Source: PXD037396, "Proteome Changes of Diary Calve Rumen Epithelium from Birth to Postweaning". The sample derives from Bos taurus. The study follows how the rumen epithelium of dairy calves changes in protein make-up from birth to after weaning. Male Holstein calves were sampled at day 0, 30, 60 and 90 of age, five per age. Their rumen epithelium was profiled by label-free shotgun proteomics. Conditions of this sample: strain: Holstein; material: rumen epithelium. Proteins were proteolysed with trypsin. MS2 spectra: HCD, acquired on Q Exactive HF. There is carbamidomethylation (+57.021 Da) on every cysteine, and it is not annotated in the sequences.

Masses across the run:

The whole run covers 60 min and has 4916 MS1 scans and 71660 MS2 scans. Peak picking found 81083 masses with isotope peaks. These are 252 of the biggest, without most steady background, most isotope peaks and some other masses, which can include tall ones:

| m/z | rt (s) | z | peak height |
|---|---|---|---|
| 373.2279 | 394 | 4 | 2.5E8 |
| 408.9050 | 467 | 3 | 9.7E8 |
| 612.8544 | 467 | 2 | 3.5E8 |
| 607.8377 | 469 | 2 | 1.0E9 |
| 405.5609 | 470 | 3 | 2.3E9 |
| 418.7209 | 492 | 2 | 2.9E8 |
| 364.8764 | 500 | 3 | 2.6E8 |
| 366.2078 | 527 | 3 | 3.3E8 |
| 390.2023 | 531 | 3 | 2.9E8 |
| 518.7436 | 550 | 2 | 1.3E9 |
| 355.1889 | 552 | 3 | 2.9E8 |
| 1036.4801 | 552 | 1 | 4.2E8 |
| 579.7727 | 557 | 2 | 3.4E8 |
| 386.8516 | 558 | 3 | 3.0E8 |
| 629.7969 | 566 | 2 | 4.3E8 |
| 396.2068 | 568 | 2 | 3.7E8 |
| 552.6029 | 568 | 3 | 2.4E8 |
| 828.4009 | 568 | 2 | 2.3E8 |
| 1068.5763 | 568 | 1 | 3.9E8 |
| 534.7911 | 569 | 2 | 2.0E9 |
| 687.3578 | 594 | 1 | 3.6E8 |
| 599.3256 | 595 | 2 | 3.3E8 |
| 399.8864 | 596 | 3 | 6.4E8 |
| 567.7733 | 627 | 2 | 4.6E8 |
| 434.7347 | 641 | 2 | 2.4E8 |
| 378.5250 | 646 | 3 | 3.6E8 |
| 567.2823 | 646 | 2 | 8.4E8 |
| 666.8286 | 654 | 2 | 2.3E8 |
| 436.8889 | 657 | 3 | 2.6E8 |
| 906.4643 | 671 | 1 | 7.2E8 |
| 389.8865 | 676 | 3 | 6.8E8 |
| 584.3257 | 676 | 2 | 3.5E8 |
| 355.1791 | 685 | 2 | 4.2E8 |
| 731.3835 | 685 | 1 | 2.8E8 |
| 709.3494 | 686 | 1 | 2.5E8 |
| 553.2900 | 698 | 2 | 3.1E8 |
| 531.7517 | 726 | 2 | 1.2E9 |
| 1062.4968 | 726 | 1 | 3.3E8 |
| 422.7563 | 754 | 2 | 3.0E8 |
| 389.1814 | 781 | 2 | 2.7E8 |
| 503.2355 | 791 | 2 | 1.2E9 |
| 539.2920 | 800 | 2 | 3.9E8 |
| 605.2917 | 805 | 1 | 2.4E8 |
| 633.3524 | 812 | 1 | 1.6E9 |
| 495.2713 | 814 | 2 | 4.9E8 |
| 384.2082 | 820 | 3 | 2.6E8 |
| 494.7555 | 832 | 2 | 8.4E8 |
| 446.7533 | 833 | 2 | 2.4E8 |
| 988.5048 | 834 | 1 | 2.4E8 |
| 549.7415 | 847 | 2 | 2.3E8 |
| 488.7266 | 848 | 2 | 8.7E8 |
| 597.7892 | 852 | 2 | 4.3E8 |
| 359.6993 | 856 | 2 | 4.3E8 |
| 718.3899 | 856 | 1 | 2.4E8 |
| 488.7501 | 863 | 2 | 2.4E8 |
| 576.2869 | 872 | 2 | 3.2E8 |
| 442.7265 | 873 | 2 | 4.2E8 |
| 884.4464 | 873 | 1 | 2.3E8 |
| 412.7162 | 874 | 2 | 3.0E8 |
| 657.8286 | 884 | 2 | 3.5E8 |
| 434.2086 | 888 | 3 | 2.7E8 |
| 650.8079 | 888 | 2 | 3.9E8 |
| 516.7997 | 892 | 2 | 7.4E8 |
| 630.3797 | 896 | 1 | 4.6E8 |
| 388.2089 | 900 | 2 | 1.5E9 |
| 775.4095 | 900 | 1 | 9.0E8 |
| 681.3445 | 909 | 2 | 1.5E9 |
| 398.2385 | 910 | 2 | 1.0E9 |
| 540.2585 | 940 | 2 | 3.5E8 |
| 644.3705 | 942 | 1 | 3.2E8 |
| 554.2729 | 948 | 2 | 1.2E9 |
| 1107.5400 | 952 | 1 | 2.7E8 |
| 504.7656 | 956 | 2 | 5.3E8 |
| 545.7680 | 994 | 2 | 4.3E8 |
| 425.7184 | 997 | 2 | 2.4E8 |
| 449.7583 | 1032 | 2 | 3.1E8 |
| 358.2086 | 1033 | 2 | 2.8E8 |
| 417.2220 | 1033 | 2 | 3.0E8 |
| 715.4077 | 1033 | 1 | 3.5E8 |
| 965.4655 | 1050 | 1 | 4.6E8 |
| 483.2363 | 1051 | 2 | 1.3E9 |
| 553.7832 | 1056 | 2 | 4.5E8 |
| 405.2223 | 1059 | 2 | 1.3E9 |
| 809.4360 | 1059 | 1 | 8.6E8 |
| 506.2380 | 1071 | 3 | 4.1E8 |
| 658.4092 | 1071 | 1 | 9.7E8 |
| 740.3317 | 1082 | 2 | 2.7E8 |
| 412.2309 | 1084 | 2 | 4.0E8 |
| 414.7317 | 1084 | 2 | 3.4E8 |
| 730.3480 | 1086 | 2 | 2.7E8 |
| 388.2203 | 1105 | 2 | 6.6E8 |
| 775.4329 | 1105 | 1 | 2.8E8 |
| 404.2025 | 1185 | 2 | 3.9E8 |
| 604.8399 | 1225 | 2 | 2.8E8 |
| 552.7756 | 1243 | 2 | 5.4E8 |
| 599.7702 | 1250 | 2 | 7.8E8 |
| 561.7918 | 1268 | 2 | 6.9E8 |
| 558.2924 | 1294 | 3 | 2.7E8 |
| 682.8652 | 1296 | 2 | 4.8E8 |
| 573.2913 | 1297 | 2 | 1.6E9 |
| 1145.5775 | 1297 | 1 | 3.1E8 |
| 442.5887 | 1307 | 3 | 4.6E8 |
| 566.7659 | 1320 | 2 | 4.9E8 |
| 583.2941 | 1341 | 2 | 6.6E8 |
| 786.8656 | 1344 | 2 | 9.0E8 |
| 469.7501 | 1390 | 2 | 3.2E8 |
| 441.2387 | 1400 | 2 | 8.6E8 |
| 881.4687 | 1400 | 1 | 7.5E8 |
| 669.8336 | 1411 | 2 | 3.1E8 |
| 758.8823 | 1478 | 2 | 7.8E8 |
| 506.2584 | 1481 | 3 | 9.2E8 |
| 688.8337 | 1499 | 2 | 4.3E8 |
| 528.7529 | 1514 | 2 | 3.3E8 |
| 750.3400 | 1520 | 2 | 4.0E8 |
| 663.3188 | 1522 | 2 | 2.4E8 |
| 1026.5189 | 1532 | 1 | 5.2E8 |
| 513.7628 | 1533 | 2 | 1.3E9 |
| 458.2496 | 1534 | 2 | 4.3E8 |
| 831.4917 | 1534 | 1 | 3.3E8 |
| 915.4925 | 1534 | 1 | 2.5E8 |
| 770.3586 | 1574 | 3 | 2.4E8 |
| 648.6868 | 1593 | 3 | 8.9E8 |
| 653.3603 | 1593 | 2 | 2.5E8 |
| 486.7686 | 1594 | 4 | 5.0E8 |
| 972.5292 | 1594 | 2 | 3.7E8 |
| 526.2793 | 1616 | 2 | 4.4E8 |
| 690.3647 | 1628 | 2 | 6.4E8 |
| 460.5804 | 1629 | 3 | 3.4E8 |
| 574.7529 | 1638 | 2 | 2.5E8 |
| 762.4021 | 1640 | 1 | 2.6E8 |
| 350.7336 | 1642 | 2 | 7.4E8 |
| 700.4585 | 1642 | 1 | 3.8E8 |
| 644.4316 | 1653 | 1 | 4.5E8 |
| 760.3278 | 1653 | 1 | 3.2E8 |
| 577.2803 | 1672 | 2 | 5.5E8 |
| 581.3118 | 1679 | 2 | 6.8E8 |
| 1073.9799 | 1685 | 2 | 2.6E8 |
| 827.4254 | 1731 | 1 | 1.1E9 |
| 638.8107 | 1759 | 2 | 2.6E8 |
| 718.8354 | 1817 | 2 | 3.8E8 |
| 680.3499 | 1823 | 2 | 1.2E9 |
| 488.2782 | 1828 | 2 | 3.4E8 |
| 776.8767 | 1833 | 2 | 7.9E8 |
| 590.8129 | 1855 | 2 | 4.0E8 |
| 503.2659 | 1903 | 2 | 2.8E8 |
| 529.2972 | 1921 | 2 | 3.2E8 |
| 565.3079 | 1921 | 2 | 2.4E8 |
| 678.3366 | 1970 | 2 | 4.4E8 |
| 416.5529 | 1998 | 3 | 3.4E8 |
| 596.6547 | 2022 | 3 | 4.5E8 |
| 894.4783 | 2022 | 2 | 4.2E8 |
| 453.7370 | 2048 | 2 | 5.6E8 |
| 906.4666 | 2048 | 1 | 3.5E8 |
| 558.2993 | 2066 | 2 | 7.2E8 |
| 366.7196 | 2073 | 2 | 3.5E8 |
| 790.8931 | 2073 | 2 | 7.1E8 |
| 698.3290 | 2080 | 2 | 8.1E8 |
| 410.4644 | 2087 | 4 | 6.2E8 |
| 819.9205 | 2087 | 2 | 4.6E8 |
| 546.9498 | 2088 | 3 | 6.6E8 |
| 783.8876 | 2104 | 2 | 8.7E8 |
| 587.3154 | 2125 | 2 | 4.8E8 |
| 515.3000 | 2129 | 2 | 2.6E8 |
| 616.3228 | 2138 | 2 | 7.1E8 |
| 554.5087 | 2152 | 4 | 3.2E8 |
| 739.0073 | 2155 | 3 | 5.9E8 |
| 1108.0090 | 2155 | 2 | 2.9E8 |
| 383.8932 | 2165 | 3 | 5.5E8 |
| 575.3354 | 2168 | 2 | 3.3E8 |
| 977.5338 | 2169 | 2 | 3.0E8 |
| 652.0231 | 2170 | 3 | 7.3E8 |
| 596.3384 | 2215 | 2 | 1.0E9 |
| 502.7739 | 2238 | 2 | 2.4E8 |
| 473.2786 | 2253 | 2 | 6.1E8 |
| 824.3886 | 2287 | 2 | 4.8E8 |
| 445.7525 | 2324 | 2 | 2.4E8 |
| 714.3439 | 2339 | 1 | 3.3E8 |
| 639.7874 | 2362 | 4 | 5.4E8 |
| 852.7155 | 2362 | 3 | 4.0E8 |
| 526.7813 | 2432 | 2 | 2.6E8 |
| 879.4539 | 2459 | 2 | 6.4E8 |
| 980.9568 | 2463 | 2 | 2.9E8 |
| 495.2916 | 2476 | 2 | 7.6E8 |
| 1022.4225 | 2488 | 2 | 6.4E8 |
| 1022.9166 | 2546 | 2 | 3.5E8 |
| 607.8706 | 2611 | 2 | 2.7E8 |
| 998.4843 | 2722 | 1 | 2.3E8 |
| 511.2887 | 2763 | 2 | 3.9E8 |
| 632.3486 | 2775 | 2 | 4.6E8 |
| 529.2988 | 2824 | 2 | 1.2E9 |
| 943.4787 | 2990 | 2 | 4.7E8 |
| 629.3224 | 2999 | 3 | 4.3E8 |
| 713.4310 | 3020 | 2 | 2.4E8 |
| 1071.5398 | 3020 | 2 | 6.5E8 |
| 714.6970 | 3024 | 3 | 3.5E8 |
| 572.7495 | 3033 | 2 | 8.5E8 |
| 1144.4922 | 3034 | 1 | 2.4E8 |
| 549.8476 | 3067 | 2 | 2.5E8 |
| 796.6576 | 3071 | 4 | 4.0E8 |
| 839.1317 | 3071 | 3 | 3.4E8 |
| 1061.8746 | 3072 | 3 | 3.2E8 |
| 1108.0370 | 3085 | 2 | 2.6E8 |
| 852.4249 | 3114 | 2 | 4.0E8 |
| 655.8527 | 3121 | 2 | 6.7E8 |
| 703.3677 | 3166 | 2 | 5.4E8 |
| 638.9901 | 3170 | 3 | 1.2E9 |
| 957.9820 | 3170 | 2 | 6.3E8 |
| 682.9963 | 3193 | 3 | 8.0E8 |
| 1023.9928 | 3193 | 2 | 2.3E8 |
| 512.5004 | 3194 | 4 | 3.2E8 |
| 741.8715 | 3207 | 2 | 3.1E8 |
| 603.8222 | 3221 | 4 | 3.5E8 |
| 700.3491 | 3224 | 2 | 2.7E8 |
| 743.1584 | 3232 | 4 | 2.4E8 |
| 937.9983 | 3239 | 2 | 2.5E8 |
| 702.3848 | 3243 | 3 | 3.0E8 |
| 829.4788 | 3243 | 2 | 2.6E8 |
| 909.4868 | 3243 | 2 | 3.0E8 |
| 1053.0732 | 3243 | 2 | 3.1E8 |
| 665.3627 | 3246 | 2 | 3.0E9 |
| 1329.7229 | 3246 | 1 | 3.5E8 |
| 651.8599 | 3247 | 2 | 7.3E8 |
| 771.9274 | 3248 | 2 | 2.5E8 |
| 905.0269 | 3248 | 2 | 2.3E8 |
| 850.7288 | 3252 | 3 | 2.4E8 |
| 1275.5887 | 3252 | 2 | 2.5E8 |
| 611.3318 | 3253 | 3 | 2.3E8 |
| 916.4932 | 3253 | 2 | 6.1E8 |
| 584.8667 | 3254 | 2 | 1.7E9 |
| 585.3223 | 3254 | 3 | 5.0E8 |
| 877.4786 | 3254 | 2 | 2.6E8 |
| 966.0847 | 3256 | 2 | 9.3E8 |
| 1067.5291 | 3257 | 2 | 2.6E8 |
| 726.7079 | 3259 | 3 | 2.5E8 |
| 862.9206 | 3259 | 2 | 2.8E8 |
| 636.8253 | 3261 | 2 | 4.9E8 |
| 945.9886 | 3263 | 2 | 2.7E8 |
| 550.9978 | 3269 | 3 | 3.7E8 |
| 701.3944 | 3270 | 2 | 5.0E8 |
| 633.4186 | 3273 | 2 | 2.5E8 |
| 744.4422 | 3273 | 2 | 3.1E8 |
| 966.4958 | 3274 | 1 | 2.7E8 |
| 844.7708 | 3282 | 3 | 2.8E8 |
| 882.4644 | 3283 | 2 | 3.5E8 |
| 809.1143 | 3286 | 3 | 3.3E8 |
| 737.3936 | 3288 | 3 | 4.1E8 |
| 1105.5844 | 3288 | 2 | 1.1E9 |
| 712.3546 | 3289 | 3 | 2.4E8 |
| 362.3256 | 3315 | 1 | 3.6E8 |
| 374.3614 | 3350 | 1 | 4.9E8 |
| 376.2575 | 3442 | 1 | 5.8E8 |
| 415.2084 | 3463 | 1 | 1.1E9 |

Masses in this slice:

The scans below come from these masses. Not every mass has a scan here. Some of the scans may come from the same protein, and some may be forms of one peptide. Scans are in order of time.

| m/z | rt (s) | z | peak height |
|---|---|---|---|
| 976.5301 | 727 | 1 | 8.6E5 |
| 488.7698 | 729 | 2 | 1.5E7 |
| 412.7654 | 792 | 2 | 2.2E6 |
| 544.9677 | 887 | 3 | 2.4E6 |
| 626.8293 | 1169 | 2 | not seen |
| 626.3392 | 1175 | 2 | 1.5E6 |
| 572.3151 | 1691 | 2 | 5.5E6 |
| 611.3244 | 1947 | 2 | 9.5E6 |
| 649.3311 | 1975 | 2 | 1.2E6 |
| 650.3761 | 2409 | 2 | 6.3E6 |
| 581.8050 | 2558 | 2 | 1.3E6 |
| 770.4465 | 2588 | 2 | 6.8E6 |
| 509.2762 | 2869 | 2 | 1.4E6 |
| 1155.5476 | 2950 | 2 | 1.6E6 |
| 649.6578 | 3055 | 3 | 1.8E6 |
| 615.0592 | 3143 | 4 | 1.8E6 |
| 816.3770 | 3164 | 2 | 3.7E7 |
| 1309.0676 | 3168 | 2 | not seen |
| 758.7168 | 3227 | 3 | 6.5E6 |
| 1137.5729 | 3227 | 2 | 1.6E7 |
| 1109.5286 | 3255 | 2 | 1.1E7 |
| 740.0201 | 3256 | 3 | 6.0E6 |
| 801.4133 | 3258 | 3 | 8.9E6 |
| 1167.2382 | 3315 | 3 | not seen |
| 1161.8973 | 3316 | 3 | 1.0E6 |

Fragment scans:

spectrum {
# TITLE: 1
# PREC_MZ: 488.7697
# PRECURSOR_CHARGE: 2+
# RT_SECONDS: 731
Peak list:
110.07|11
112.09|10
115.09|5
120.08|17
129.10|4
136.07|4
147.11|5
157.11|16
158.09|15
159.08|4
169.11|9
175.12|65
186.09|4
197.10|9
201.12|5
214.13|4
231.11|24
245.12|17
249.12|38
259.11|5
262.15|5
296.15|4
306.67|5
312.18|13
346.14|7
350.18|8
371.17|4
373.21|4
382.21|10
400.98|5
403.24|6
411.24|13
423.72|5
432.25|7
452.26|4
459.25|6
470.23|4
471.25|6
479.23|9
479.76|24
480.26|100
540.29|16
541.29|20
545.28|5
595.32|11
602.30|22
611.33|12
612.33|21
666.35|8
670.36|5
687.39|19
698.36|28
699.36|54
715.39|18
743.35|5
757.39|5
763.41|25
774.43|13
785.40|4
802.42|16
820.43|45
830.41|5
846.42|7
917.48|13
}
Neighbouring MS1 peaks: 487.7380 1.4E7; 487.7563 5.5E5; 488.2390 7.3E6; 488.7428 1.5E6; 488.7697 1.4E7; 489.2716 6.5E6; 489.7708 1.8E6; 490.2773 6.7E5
Assigned peaks: 112.09 = R-NH3 immonium; 136.07 = Y immonium; 157.11 = y1-H2O; 158.09 = y1-NH3; 175.12 = y1; 197.10 = b2-NH3; 201.12 = internal LS; 214.13 = b2; 245.12 = y2-NH3; 262.15 = y2; 373.21 = y7-H2O 2+; 382.21 = y7 2+; 432.25 = y4; 479.76 = prec-H2O 2+; 480.26 = prec-NH3 2+; 545.28 = b5; 595.32 = y5; 602.30 = b6; 666.35 = y6; 687.39 = a7; 698.36 = b7-NH3; 715.39 = b7; 763.41 = y7; 785.40 = b8-NH3; 802.42 = b8; 820.43 = y8
Best hit: RGPAYGLSR, secure, 99%
Source protein: Transgelin-2 (TAGLN2, Q5E9F5)

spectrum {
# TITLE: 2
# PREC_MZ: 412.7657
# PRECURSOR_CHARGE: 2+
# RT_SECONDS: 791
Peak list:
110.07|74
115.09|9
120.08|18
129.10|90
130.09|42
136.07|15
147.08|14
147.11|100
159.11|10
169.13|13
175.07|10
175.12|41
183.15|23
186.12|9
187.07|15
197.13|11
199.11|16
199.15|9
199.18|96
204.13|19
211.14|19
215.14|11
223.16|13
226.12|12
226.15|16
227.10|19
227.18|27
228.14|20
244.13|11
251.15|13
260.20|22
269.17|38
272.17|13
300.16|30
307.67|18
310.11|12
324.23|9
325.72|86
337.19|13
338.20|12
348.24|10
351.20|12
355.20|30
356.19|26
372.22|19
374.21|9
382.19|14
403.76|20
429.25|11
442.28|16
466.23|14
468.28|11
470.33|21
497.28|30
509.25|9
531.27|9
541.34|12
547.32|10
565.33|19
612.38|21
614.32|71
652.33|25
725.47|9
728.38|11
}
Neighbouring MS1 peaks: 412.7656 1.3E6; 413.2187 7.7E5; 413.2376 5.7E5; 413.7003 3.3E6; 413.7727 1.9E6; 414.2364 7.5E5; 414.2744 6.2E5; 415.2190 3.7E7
Assigned peaks: 129.10 = y1-H2O; 130.09 = y1-NH3; 147.11 = y1; 260.20 = y2; 337.19 = b4-H2O; 355.20 = b4; 403.76 = prec-H2O 2+; 470.33 = y4; 547.32 = b6-H2O; 565.33 = b6
Best hit: TGVPPLLK, uncertain, 55% or none of these, uncertain, 45%
Source protein: X-ray radiation resistance-associated protein 1 (XRRA1, A0AAA9T6L9), if the peptide is right

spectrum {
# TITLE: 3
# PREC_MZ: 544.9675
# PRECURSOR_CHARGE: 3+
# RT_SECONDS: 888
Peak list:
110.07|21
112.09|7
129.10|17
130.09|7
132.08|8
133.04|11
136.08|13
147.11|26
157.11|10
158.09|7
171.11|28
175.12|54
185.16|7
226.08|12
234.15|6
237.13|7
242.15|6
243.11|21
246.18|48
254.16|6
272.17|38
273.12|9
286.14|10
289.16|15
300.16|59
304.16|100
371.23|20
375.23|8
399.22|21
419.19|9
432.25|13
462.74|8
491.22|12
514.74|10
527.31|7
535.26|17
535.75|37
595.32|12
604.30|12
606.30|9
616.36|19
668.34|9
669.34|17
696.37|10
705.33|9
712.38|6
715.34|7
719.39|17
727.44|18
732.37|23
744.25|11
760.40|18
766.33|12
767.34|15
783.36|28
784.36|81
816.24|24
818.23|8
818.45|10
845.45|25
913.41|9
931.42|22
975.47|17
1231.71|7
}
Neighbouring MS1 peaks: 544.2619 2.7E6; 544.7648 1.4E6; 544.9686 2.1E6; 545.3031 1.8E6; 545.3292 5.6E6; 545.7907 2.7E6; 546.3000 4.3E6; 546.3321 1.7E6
Assigned peaks: 110.07 = H immonium; 129.10 = y1-H2O; 130.09 = y1-NH3; 133.04 = C(cam) immonium; 147.11 = y1; 171.11 = b2; 242.15 = b3; 616.36 = y12 2+; 696.37 = y13 2+; 727.44 = y7; 760.40 = y15 2+; 1231.71 = y12
Best hit: IGACPAAHKPLLGAEK, probable, 90%
Source protein: Prosaposin (PSAP, P26779)

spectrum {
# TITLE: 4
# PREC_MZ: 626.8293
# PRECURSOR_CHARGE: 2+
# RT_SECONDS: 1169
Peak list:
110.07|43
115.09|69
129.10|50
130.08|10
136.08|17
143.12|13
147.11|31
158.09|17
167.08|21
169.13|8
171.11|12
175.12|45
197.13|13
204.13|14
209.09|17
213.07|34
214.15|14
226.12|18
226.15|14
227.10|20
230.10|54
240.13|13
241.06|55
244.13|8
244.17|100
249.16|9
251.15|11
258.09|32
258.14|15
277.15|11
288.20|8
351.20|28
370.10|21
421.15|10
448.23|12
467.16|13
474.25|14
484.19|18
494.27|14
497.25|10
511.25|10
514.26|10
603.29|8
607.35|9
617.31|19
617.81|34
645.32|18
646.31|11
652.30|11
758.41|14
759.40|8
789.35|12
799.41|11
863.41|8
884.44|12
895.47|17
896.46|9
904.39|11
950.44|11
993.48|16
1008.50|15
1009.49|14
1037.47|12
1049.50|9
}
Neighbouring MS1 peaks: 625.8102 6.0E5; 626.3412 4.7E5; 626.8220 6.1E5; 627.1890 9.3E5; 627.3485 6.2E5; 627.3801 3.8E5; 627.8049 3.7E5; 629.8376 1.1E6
Assigned peaks: 110.07 = H immonium; 129.10 = y1-H2O; 130.08 = y1-NH3; 143.12 = a2; 147.11 = y1; 171.11 = b2; 226.15 = y2-H2O; 240.13 = b3-H2O; 244.17 = y2; 258.14 = b3; 448.23 = y8 2+; 494.27 = b5; 607.35 = b6; 645.32 = y6; 758.41 = y7; 895.47 = y8; 1008.50 = b10
Best hit: GISVHISNAEPK selected as M+1, probable, 85% or none of these, outside chance, 15%
Source protein: TAR DNA-binding protein 43 (TARDBP, G3MX91)

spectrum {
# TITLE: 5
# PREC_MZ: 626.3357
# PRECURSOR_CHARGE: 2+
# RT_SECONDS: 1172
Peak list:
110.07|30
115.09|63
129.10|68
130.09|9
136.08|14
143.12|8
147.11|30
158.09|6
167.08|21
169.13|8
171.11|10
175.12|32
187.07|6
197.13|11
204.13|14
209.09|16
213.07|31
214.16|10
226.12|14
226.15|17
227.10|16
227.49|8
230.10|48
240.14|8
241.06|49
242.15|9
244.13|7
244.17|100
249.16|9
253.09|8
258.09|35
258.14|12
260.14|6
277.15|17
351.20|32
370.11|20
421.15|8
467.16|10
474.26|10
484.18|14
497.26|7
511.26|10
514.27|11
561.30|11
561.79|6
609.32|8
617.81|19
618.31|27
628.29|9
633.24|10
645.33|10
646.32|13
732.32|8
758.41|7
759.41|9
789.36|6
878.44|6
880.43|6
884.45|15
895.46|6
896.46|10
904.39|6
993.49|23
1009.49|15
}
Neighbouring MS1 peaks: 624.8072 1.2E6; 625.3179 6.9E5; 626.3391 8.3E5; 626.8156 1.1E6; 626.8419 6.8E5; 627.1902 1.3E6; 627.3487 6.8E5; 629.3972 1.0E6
Assigned peaks: 110.07 = H immonium; 129.10 = y1-H2O; 130.09 = y1-NH3; 143.12 = a2; 147.11 = y1; 171.11 = b2; 226.15 = y2-H2O; 240.14 = b3-H2O; 244.17 = y2; 258.14 = b3; 628.29 = y6-NH3; 645.33 = y6; 758.41 = y7; 878.44 = y8-NH3; 895.46 = y8
Best hit: GISVHISNAEPK, secure, 99%
Source protein: TAR DNA-binding protein 43 (TARDBP, G3MX91)

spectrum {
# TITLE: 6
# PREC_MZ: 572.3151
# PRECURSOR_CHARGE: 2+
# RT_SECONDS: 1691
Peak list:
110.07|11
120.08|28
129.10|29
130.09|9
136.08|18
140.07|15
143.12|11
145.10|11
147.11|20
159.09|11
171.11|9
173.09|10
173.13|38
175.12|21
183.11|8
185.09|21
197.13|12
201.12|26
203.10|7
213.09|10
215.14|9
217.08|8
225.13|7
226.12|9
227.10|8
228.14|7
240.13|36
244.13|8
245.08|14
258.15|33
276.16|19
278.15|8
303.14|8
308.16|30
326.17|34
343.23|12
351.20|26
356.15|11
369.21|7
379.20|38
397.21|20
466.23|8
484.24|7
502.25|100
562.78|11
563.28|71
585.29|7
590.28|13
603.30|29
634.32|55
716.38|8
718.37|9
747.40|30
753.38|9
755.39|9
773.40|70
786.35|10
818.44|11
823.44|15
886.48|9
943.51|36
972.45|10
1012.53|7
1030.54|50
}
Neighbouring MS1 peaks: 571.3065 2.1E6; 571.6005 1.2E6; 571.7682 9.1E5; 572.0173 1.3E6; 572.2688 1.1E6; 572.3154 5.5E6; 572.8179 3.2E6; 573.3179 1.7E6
Assigned peaks: 129.10 = y1-H2O; 130.09 = y1-NH3; 143.12 = internal GL-CO; 147.11 = y1; 171.11 = internal GL; 173.13 = a2; 183.11 = b2-H2O; 197.13 = internal LT-H2O; 201.12 = b2; 215.14 = internal LT; 227.10 = internal PE; 240.13 = b3-H2O; 258.15 = b3; 276.16 = y2; 369.21 = internal GLTP; 484.24 = y4-H2O; 502.25 = y4; 585.29 = y5-H2O; 603.30 = y5; 716.38 = y6; 755.39 = y7-H2O; 773.40 = y7; 886.48 = y8; 943.51 = y9; 1012.53 = y10-H2O; 1030.54 = y10
Best hit: ISGLGLTPEEK, secure, 99%
Source protein: Apoptosis-inducing factor 1, mitochondrial (AIFM1, E1BJA2)

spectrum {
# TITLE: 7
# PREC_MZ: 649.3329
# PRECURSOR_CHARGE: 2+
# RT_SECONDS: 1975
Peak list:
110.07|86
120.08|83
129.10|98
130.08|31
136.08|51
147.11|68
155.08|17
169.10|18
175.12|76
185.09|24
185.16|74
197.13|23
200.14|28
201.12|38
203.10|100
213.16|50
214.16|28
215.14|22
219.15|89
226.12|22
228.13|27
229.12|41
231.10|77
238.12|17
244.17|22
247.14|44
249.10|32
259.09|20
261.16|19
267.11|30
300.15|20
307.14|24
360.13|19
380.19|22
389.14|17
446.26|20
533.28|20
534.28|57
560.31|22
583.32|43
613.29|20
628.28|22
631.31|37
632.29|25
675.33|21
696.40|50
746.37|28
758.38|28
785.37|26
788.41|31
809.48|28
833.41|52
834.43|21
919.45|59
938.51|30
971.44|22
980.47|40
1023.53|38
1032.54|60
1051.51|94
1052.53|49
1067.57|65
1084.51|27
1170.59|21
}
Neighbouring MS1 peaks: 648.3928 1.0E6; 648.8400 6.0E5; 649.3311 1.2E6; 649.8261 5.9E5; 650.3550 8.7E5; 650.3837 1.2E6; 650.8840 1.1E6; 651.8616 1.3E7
Assigned peaks: 110.07 = H immonium; 129.10 = y1-H2O; 130.08 = y1-NH3; 147.11 = y1; 203.10 = a2; 231.10 = b2; 300.15 = internal ALD; 360.13 = b3; 446.26 = y4; 534.28 = y9 2+; 583.32 = y5; 696.40 = y6; 809.48 = y7; 938.51 = y8; 1067.57 = y9
Best hit: TEEEILHALDK, secure, 99%
Source protein: Prosaposin (PSAP, P26779)

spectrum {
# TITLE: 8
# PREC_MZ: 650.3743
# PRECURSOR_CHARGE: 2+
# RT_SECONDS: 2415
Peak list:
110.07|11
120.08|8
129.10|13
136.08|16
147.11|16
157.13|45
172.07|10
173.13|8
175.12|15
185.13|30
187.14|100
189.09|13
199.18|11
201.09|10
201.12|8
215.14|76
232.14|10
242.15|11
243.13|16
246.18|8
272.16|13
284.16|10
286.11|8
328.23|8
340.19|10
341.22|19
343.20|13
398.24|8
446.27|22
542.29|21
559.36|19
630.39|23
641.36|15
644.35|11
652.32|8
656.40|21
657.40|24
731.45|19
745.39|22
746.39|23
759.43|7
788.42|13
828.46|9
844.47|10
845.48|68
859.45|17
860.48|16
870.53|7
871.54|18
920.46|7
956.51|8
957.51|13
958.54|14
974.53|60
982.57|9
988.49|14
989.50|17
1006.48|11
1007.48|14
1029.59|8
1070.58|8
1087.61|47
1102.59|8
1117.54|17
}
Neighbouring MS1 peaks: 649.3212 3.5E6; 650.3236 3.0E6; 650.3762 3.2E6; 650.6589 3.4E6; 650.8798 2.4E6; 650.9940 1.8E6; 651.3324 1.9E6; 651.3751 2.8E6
Assigned peaks: 175.12 = y1; 232.14 = y2; 272.16 = b3; 343.20 = b4; 641.36 = prec-H2O 2+; 644.35 = y8; 656.40 = b7; 745.39 = y9; 844.47 = y10
Best hit: SALALVTGAGGGIGR, probable, 90%
Source protein: (3R)-3-hydroxyacyl-CoA dehydrogenase (HSD17B8, A0AAF6DLJ3)

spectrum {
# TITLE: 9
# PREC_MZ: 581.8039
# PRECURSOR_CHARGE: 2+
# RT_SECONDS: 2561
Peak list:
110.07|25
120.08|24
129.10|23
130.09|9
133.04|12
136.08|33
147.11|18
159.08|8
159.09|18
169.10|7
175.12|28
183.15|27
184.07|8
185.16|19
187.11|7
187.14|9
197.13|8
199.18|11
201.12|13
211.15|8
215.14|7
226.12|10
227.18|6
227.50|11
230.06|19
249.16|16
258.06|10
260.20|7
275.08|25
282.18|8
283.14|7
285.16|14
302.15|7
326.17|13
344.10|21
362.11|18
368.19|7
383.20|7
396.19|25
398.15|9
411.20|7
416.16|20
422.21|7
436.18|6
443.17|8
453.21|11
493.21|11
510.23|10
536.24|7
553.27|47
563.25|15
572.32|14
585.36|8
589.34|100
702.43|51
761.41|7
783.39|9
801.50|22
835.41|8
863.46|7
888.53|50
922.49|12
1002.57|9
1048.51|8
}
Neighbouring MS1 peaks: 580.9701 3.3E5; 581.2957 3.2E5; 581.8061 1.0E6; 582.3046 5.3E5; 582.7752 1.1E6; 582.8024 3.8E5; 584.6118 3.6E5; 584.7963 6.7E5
Assigned peaks: 120.08 = F immonium; 133.04 = a1; 175.12 = y1; 258.06 = b2-NH3; 275.08 = b2; 302.15 = internal PGF; 344.10 = b3-H2O; 362.11 = b3; 443.17 = b4-H2O; 572.32 = y5-NH3; 589.34 = y5; 702.43 = y6; 801.50 = y7; 888.53 = y8; 1002.57 = y9
Best hit: CNSVLPGFIR, secure, 99%
Source protein: (3R)-3-hydroxyacyl-CoA dehydrogenase (HSD17B8, A0AAF6DLJ3)

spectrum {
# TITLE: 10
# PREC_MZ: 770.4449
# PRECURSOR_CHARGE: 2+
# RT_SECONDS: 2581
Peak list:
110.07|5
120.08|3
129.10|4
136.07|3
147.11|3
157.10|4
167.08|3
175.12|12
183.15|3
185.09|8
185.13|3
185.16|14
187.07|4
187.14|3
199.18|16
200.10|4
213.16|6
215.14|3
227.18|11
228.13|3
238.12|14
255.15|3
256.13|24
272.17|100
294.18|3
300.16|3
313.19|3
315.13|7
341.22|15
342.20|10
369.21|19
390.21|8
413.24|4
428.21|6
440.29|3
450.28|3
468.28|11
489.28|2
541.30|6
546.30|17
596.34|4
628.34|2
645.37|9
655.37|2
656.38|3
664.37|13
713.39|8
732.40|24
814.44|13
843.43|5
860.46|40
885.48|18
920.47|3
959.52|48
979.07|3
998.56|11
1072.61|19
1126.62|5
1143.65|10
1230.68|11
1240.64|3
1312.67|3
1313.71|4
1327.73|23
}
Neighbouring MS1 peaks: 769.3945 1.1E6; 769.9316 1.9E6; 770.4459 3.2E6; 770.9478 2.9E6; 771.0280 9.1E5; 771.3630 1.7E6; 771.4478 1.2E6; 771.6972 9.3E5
Assigned peaks: 129.10 = internal VG-CO; 157.10 = internal VG; 167.08 = internal PS-H2O; 175.12 = y1; 185.09 = internal PS; 185.13 = internal AI; 185.16 = a2; 213.16 = b2; 228.13 = internal VQ; 238.12 = internal PSA-H2O; 256.13 = internal PSA; 341.22 = internal IVQ; 369.21 = internal LPSA; 390.21 = y4; 450.28 = b5-H2O; 468.28 = b5; 489.28 = y5; 546.30 = y6; 596.34 = internal PSAIVQ; 628.34 = y7-NH3; 645.37 = y7; 664.37 = y14 2+; 732.40 = y8; 843.43 = y9-NH3; 860.46 = y9; 959.52 = y10; 1072.61 = y11; 1126.62 = y12-NH3; 1143.65 = y12; 1230.68 = y13; 1327.73 = y14
Best hit: VLPSAIVQSVGVSAGR, secure, 99%
Source protein: Apoptosis-inducing factor 1, mitochondrial (AIFM1, E1BJA2)

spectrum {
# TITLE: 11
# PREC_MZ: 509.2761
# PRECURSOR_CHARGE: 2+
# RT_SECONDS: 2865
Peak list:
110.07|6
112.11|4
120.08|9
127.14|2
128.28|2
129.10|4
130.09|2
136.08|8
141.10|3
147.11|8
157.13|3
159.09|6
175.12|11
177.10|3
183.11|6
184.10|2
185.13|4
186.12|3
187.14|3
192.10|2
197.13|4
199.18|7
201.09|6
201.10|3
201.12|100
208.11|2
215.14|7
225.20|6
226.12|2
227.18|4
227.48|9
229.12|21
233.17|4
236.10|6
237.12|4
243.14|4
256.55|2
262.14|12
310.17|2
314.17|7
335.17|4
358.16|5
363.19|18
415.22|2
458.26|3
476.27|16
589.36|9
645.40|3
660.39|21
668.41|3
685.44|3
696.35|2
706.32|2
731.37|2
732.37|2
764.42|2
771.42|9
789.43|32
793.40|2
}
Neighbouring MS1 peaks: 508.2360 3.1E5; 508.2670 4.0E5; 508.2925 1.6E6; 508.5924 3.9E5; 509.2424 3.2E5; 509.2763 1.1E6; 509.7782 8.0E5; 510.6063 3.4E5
Assigned peaks: 129.10 = y1-H2O; 130.09 = y1-NH3; 147.11 = y1; 157.13 = internal AL-CO; 185.13 = internal AL; 199.18 = internal LL-CO; 201.09 = internal EA; 201.12 = a2; 227.18 = internal LL; 229.12 = b2; 243.14 = internal LE; 262.14 = y2; 314.17 = internal LEA; 358.16 = b3; 363.19 = y3; 458.26 = y4-H2O; 476.27 = y4; 589.36 = y5; 660.39 = y6; 771.42 = y7-H2O; 789.43 = y7
Best hit: DLEALLTDK, secure, 99%
Source protein: PGM5 protein (PGM5, A6QNJ7)

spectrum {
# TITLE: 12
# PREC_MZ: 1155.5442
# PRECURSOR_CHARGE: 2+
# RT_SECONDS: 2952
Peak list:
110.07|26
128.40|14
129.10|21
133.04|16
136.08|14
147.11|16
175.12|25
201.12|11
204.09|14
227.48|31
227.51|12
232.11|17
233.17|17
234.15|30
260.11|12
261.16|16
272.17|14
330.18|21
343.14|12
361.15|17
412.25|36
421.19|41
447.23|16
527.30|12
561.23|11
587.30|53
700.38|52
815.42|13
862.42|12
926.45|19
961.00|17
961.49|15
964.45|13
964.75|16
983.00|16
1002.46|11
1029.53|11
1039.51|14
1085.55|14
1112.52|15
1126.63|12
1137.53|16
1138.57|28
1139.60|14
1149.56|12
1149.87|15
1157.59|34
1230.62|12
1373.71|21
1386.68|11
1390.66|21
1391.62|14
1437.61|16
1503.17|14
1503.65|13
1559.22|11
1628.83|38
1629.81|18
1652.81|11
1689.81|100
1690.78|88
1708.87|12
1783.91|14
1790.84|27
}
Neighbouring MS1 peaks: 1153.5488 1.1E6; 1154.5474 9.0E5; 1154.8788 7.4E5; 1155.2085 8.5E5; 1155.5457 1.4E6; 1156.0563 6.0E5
Assigned peaks: 133.04 = C(cam) immonium; 175.12 = y1; 233.17 = a2; 261.16 = b2; 272.17 = y2; 343.14 = internal CVT-H2O; 361.15 = internal CVT; 421.19 = b3; 587.30 = y5; 700.38 = y6; 815.42 = y7; 1029.53 = y9; 1230.62 = y11; 1390.66 = y12; 1689.81 = y15; 1790.84 = y16
Best hit: FICVTPTTCSNTIDLPMSPR, secure, 99%
Source protein: Signal transducer and activator of transcription 3 (STAT3, P61635)

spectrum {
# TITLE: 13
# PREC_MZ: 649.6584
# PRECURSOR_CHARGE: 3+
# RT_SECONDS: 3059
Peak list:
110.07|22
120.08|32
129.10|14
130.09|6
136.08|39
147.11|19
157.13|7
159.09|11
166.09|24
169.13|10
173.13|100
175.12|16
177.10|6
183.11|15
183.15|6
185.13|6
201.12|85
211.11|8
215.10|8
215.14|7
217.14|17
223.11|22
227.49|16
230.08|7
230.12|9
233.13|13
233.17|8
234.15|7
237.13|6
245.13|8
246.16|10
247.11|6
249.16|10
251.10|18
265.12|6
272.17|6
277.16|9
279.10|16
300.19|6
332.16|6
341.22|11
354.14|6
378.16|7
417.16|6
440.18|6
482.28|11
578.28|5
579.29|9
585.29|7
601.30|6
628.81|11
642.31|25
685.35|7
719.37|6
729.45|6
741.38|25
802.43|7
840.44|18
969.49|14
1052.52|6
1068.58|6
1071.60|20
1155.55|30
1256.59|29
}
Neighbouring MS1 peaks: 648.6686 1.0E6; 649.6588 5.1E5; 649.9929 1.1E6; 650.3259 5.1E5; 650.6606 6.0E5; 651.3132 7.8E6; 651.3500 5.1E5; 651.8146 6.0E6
Assigned peaks: 110.07 = H immonium; 136.08 = Y immonium; 173.13 = a2; 175.12 = y1; 183.11 = b2-H2O; 201.12 = b2; 215.10 = internal VD; 215.14 = internal LT; 233.13 = y4-NH3 2+; 246.16 = y2; 249.16 = internal YL-CO; 251.10 = internal DY-CO; 277.16 = internal YL; 279.10 = internal DY; 300.19 = b3; 378.16 = internal VDY; 417.16 = internal TGEE; 482.28 = y4; 578.28 = b5; 628.81 = y11 2+; 642.31 = y5; 685.35 = y12 2+; 741.38 = y6; 840.44 = y7; 969.49 = y8; 1155.55 = y10; 1256.59 = y11
Best hit: SLVDYLTGEEVVCHVAR, secure, 99%
Source protein: Large ribosomal subunit protein mL44 (MRPL44, Q2KIS2)

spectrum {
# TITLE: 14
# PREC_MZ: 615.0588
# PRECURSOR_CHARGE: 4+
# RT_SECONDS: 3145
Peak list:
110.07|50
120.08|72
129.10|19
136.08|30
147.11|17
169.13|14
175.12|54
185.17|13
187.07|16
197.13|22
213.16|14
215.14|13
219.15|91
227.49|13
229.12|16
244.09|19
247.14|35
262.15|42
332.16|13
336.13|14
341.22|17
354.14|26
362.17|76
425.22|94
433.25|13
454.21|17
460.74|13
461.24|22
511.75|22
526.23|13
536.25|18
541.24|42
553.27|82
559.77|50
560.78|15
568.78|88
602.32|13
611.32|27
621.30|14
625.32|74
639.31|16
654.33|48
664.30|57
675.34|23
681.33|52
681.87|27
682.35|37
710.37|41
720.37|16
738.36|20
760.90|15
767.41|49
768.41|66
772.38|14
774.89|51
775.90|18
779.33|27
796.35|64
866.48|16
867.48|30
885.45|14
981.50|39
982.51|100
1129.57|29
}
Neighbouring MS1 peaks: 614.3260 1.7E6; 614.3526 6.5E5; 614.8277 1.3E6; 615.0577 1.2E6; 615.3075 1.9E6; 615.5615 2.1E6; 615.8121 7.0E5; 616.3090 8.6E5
Assigned peaks: 110.07 = H immonium; 120.08 = F immonium; 136.08 = Y immonium; 175.12 = y1; 185.17 = internal LV-CO; 187.07 = internal GE; 197.13 = internal TL-H2O; 213.16 = internal LV; 215.14 = internal TL; 219.15 = internal VF-CO; 229.12 = internal ID; 244.09 = internal DQ; 247.14 = internal VF; 262.15 = y2; 332.16 = y5-H2O 2+; 336.13 = b3-H2O; 341.22 = internal NLL; 354.14 = b3; 425.22 = y3; 511.75 = b9 2+; 526.23 = b5; 536.25 = y4-NH3; 553.27 = y4; 559.77 = b10-H2O 2+; 568.78 = b10 2+; 621.30 = b6-H2O; 625.32 = b11 2+; 639.31 = b6; 664.30 = y5-NH3; 681.33 = y5; 681.87 = b12 2+; 710.37 = b13 2+; 720.37 = b7-H2O; 738.36 = b7; 774.89 = b14 2+; 779.33 = y6-NH3; 796.35 = y6; 885.45 = b8
Best hit: ESHATLVFHNLLGEIDQQYSR, secure, 99%
Source protein: Signal transducer and activator of transcription 3 (STAT3, P61635)

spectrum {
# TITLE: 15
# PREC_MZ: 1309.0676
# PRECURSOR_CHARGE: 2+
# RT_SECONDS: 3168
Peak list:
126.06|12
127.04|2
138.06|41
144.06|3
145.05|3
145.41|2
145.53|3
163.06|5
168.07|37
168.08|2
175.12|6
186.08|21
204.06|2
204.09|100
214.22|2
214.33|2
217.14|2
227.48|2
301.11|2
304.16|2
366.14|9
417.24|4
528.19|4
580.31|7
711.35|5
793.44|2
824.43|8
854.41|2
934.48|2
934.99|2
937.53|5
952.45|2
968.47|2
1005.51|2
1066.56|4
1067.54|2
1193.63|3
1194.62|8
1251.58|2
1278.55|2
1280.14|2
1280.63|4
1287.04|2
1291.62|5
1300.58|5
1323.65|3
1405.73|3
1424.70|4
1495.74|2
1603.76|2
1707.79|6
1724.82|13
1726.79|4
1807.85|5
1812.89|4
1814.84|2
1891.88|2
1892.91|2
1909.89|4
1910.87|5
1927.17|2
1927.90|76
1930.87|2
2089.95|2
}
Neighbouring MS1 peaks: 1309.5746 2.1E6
Assigned peaks: 138.06 = oxonium HexNAc fragment; 144.06 = oxonium HexNAc fragment; 168.07 = oxonium HexNAc-2H2O; 175.12 = y1; 186.08 = oxonium HexNAc-H2O; 204.09 = oxonium HexNAc; 301.11 = b3; 304.16 = y2; 366.14 = oxonium HexHexNAc; 417.24 = y3; 528.19 = oxonium Hex2HexNAc; 580.31 = y4; 711.35 = y5; 824.43 = y6; 937.53 = y7; 1066.56 = y8; 1194.62 = y9; 1323.65 = y10; 1424.70 = y11; 1495.74 = y12; 1724.82 = Y0; 1927.90 = Y1
Best hit: DN[Glycan:HexNAc2Hex3]ATEQEILMYLER, probable, 90%
Source protein: Prosaposin (PSAP, P26779)

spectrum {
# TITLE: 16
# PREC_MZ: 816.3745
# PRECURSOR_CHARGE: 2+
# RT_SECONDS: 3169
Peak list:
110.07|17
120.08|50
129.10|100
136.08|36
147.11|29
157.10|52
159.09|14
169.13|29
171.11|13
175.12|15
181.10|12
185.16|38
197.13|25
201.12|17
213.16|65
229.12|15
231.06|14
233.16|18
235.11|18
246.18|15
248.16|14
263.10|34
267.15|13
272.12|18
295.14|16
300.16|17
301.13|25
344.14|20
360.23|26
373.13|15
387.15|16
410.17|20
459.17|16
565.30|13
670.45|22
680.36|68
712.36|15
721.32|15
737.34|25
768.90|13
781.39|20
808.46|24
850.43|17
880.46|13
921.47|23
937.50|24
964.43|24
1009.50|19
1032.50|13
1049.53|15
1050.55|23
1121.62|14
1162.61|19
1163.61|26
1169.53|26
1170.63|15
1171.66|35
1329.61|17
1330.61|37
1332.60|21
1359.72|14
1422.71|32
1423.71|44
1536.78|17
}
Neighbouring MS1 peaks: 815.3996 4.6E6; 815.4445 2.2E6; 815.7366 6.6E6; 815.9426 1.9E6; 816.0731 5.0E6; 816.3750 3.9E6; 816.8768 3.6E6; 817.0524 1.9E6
Assigned peaks: 120.08 = F immonium; 129.10 = y1-H2O; 136.08 = Y immonium; 147.11 = y1; 246.18 = y2; 300.16 = b3; 781.39 = y6; 880.46 = y7; 1009.50 = y8; 1169.53 = y9; 1332.60 = y10
Best hit: ADIYCEVCEFVVK, secure, 99%
Source protein: Prosaposin (PSAP, P26779)
Likely also present: GVDDLDFFIGDEAIEKPTYATK [z=3] - 157.10 = b2; 248.16 = y2; 272.12 = b3; 387.15 = b4; 680.36 = y6; 808.46 = y7; 937.50 = y8; 1121.62 = y10; 1422.71 = y13

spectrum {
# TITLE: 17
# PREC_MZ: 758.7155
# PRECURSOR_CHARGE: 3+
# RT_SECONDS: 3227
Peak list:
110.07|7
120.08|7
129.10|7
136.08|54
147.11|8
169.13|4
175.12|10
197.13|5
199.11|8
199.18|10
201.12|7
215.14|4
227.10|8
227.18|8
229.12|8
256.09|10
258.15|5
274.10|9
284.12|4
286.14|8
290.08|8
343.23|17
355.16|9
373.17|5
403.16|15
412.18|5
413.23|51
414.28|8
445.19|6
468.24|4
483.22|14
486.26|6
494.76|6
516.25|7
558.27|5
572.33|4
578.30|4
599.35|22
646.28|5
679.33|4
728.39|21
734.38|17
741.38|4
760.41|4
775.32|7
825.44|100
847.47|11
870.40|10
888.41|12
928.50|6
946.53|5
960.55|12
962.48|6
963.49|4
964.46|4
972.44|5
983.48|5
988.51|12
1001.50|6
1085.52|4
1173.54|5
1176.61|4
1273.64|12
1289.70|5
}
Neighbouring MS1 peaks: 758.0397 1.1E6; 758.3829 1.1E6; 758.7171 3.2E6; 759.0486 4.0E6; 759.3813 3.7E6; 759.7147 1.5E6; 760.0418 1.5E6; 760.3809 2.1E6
Assigned peaks: 129.10 = y1-H2O; 136.08 = Y immonium; 147.11 = y1; 169.13 = internal PV-CO; 197.13 = internal PV; 199.11 = internal PE-CO; 199.18 = internal LI-CO; 201.12 = internal TV; 227.10 = internal PE; 227.18 = internal LI; 229.12 = internal IN[Deamidated]; 256.09 = b3-H2O; 258.15 = internal GTV; 274.10 = b3; 284.12 = internal PEG; 290.08 = internal CE; 343.23 = y3; 355.16 = b4-H2O; 373.17 = b4; 403.16 = internal LCE; 412.18 = internal PEGQ; 413.23 = y8 2+; 468.24 = b5-H2O; 483.22 = internal PEGQA; 486.26 = b5; 494.76 = y9 2+; 516.25 = internal LCEL; 599.35 = y6; 646.28 = b6; 728.39 = y7; 775.32 = b7; 825.44 = y8; 870.40 = b8-H2O; 888.41 = b8; 983.48 = b9-H2O; 988.51 = y9; 1001.50 = b9; 1173.54 = b11; 1273.64 = y12
Best hit: DGTVLCELIN[Deamidated]GLYPEGQAPVK, probable, 90%
Source protein: Transgelin-2 (TAGLN2, Q5E9F5)

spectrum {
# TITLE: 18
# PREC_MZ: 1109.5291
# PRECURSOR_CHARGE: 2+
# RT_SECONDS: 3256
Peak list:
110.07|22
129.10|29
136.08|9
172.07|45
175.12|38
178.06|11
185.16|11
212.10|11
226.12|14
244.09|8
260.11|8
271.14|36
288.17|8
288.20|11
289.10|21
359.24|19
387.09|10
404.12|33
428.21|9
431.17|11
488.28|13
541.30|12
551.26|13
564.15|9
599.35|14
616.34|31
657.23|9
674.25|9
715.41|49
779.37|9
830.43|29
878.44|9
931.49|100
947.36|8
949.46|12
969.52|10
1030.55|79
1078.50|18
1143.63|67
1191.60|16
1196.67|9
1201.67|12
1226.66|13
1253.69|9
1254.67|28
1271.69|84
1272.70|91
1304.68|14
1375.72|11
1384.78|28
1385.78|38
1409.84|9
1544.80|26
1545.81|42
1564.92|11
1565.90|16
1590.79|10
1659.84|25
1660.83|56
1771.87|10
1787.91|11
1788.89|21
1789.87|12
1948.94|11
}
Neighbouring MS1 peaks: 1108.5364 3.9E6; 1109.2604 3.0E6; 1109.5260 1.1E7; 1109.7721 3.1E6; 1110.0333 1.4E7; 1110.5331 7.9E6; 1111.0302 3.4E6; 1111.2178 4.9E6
Assigned peaks: 172.07 = b2; 175.12 = y1; 244.09 = internal QD; 260.11 = internal VC; 271.14 = b3; 288.20 = y2; 289.10 = internal CQ; 359.24 = y3; 404.12 = internal CQD; 428.21 = internal VQEA; 431.17 = b4; 488.28 = y4; 564.15 = internal CQDC; 616.34 = y5; 657.23 = b6-NH3; 674.25 = b6; 715.41 = y6; 830.43 = y7; 931.49 = y8; 947.36 = b8; 1030.55 = y9; 1143.63 = y10; 1253.69 = y11-H2O; 1254.67 = y11-NH3; 1271.69 = y11; 1272.70 = y11 13C; 1384.78 = y12; 1385.78 = y12 13C; 1544.80 = y13; 1545.81 = y13 13C; 1659.84 = y14; 1787.91 = y15
Best hit: GNVCQDCIQLVTDVQEALR, secure, 99%
Source protein: Prosaposin (PSAP, P26779)

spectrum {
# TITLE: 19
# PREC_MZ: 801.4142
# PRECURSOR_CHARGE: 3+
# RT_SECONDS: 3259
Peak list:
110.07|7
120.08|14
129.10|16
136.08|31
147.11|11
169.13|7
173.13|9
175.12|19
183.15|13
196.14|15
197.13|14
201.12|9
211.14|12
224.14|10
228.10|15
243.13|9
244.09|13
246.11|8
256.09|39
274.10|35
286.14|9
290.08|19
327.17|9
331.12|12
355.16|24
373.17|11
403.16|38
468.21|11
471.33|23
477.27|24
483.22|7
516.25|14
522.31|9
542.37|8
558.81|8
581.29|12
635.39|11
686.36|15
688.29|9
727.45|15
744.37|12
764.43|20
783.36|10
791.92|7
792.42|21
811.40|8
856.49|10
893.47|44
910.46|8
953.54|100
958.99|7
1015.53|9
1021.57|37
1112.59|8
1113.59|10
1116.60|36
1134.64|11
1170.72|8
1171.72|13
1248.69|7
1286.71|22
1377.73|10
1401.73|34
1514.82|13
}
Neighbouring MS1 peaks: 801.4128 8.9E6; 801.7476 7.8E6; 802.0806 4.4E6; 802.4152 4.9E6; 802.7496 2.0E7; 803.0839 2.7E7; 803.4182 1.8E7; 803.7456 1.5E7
Relative to scan 17, the neutral mass is about 128.10 Da heavier. Shared peaks include that scan's b3, b4 and y1. Shifted by that mass, divided by the ion's charge: scan 17's y3 to 471.33 (y4 here), y6 to 727.45 (y7 here), y7 to 856.49 (y8 here), y8 to 953.54 (y9 here), y8 2+ to 477.27 (y9 2+ here).
Assigned peaks: 129.10 = y1-H2O; 136.08 = Y immonium; 147.11 = y1; 169.13 = internal PV-CO; 173.13 = internal TV-CO; 197.13 = internal PV; 201.12 = internal TV; 243.13 = internal EL; 246.11 = a3; 256.09 = b3-H2O; 274.10 = b3; 286.14 = internal IN[Deamidated]G; 290.08 = internal CE; 355.16 = b4-H2O; 373.17 = b4; 403.16 = internal LCE; 471.33 = y4; 477.27 = y9 2+; 483.22 = internal PEGQA; 516.25 = internal LCEL; 542.37 = y5; 558.81 = y10 2+; 727.45 = y7; 856.49 = y8; 953.54 = y9; 958.99 = y17 2+; 1015.53 = y18 2+; 1116.60 = y10; 1286.71 = y12; 1401.73 = y13; 1514.82 = y14
Best hit: DGTVLCELIN[Deamidated]GLYPEGQAPVKK, secure, 99%
Source protein: Transgelin-2 (TAGLN2, Q5E9F5)

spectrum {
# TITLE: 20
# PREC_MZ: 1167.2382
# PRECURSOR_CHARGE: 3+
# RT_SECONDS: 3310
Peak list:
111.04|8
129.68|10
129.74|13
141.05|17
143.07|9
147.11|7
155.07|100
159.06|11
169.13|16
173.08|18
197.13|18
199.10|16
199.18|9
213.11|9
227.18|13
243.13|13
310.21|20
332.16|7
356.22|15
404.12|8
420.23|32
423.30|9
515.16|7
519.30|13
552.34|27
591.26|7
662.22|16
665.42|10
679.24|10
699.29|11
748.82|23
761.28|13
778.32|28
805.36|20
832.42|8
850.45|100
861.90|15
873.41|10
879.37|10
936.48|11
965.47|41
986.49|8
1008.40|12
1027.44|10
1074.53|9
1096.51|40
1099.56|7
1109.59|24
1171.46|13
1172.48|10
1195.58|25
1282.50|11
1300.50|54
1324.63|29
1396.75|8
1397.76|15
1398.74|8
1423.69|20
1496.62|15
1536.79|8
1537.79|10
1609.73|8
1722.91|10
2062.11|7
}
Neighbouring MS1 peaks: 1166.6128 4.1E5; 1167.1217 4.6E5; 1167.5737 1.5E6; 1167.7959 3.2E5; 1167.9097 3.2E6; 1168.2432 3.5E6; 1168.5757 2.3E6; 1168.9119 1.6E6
Assigned peaks: 147.11 = y1; 332.16 = internal PSF; 356.22 = internal LIE; 404.12 = internal CDQ; 420.23 = y3; 515.16 = b4; 519.30 = y4; 591.26 = internal PSFVC; 662.22 = b5; 761.28 = b6; 850.45 = y7; 965.47 = y8; 1096.51 = y9; 1195.58 = y10; 1324.63 = y11; 1423.69 = y12
Best hit: [Gln->pyro-Glu]-QCDQFVTEYEP[Oxidation]VLIEILVEVMDPSFVCLK, probable, 90%
Source protein: Prosaposin (PSAP, P26779)

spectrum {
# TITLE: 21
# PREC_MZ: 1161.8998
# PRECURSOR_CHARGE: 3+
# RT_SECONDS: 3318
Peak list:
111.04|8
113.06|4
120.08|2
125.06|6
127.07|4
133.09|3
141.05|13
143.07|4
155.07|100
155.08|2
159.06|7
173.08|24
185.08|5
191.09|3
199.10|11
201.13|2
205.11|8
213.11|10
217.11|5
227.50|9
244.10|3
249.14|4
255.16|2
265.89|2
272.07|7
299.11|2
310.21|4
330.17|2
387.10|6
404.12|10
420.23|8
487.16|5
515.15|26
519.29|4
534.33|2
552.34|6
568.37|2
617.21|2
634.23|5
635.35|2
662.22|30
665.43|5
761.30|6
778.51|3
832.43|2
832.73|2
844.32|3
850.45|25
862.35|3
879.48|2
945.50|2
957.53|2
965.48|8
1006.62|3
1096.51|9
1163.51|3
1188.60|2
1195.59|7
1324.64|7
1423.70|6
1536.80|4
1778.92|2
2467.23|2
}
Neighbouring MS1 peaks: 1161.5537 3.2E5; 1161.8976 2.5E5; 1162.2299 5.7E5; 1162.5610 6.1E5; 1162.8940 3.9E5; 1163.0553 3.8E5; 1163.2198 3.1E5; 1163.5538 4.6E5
Relative to scan 20, the neutral mass is about 16.02 Da lighter. The peaks in common include that scan's y3, y4, y7, y8, y9, y10, y11 and y12.
Assigned peaks: 120.08 = F immonium; 272.07 = b2; 310.21 = internal PVL; 330.17 = internal VTE; 387.10 = b3; 404.12 = internal CDQ; 420.23 = y3; 487.16 = a4; 515.15 = b4; 519.29 = y4; 552.34 = internal PVLIE; 634.23 = a5; 662.22 = b5; 665.43 = internal PVLIEI; 761.30 = b6; 832.43 = y7-H2O; 844.32 = b7-H2O; 850.45 = y7; 862.35 = b7; 965.48 = y8; 1096.51 = y9; 1195.59 = y10; 1324.64 = y11; 1423.70 = y12; 1536.80 = y13; 1778.92 = y15
Best hit: [Gln->pyro-Glu]-QCDQFVTEYEPVLIEILVEVMDPSFVCLK, secure, 99%
Source protein: Prosaposin (PSAP, P26779)

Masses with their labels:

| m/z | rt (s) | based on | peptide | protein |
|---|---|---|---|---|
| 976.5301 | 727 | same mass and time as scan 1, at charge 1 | RGPAYGLSR | TAGLN2 |
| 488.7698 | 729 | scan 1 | RGPAYGLSR | TAGLN2 |
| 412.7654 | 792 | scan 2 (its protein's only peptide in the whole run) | TGVPPLLK (uncertain) | XRRA1, if the peptide is right (rests on one peptide) |
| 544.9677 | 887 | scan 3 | IGACPAAHKPLLGAEK | PSAP |
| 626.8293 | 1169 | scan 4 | GISVHISNAEPK selected as M+1 | TARDBP |
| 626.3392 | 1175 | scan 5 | GISVHISNAEPK | TARDBP |
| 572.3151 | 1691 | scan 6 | ISGLGLTPEEK | AIFM1 |
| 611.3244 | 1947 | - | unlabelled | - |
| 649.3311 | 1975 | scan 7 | TEEEILHALDK | PSAP |
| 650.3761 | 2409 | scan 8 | SALALVTGAGGGIGR | HSD17B8 |
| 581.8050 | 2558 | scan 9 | CNSVLPGFIR | HSD17B8 |
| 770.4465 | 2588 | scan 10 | VLPSAIVQSVGVSAGR | AIFM1 |
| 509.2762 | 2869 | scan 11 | DLEALLTDK | PGM5 |
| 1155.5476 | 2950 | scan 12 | FICVTPTTCSNTIDLPMSPR | STAT3 |
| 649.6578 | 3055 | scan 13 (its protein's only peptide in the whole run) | SLVDYLTGEEVVCHVAR | MRPL44 (rests on one peptide) |
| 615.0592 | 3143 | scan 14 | ESHATLVFHNLLGEIDQQYSR | STAT3 |
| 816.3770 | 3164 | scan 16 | ADIYCEVCEFVVK | PSAP |
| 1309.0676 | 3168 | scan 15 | DN[Glycan:HexNAc2Hex3]ATEQEILMYLER | PSAP |
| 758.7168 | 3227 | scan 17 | DGTVLCELIN[Deamidated]GLYPEGQAPVK | TAGLN2 |
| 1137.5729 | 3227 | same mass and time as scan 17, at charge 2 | DGTVLCELIN[Deamidated]GLYPEGQAPVK | TAGLN2 |
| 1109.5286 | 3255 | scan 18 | GNVCQDCIQLVTDVQEALR | PSAP |
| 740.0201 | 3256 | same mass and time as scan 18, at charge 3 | GNVCQDCIQLVTDVQEALR | PSAP |
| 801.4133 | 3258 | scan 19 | DGTVLCELIN[Deamidated]GLYPEGQAPVKK | TAGLN2 |
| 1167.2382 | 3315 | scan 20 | [Gln->pyro-Glu]-QCDQFVTEYEP[Oxidation]VLIEILVEVMDPSFVCLK | PSAP |
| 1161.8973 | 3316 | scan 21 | [Gln->pyro-Glu]-QCDQFVTEYEPVLIEILVEVMDPSFVCLK | PSAP |

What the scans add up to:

- Scans 1, 17 and 19: 3 peptides of Transgelin-2 (TAGLN2, Q5E9F5). These scans cover residues 4-12 and 58-79 of its 199 residues.
- Scans 3, 7, 15, 16, 18, 20 and 21: 6 peptides of Prosaposin (PSAP, P26779). These scans cover residues 79-92, 196-214, 312-324, 335-345 and 451-495 of its 525 residues.
- Scans 6 and 10: 2 peptides of Apoptosis-inducing factor 1, mitochondrial (AIFM1, E1BJA2). These scans cover residues 99-109 and 363-378 of its 622 residues.
- Scans 8 and 9: 2 peptides of (3R)-3-hydroxyacyl-CoA dehydrogenase (HSD17B8, A0AAF6DLJ3). These scans cover residues 9-23 and 199-208 of its 266 residues.
- Scans 12 and 14: 2 peptides of Signal transducer and activator of transcription 3 (STAT3, P61635). These scans cover residues 50-70 and 710-729 of its 770 residues.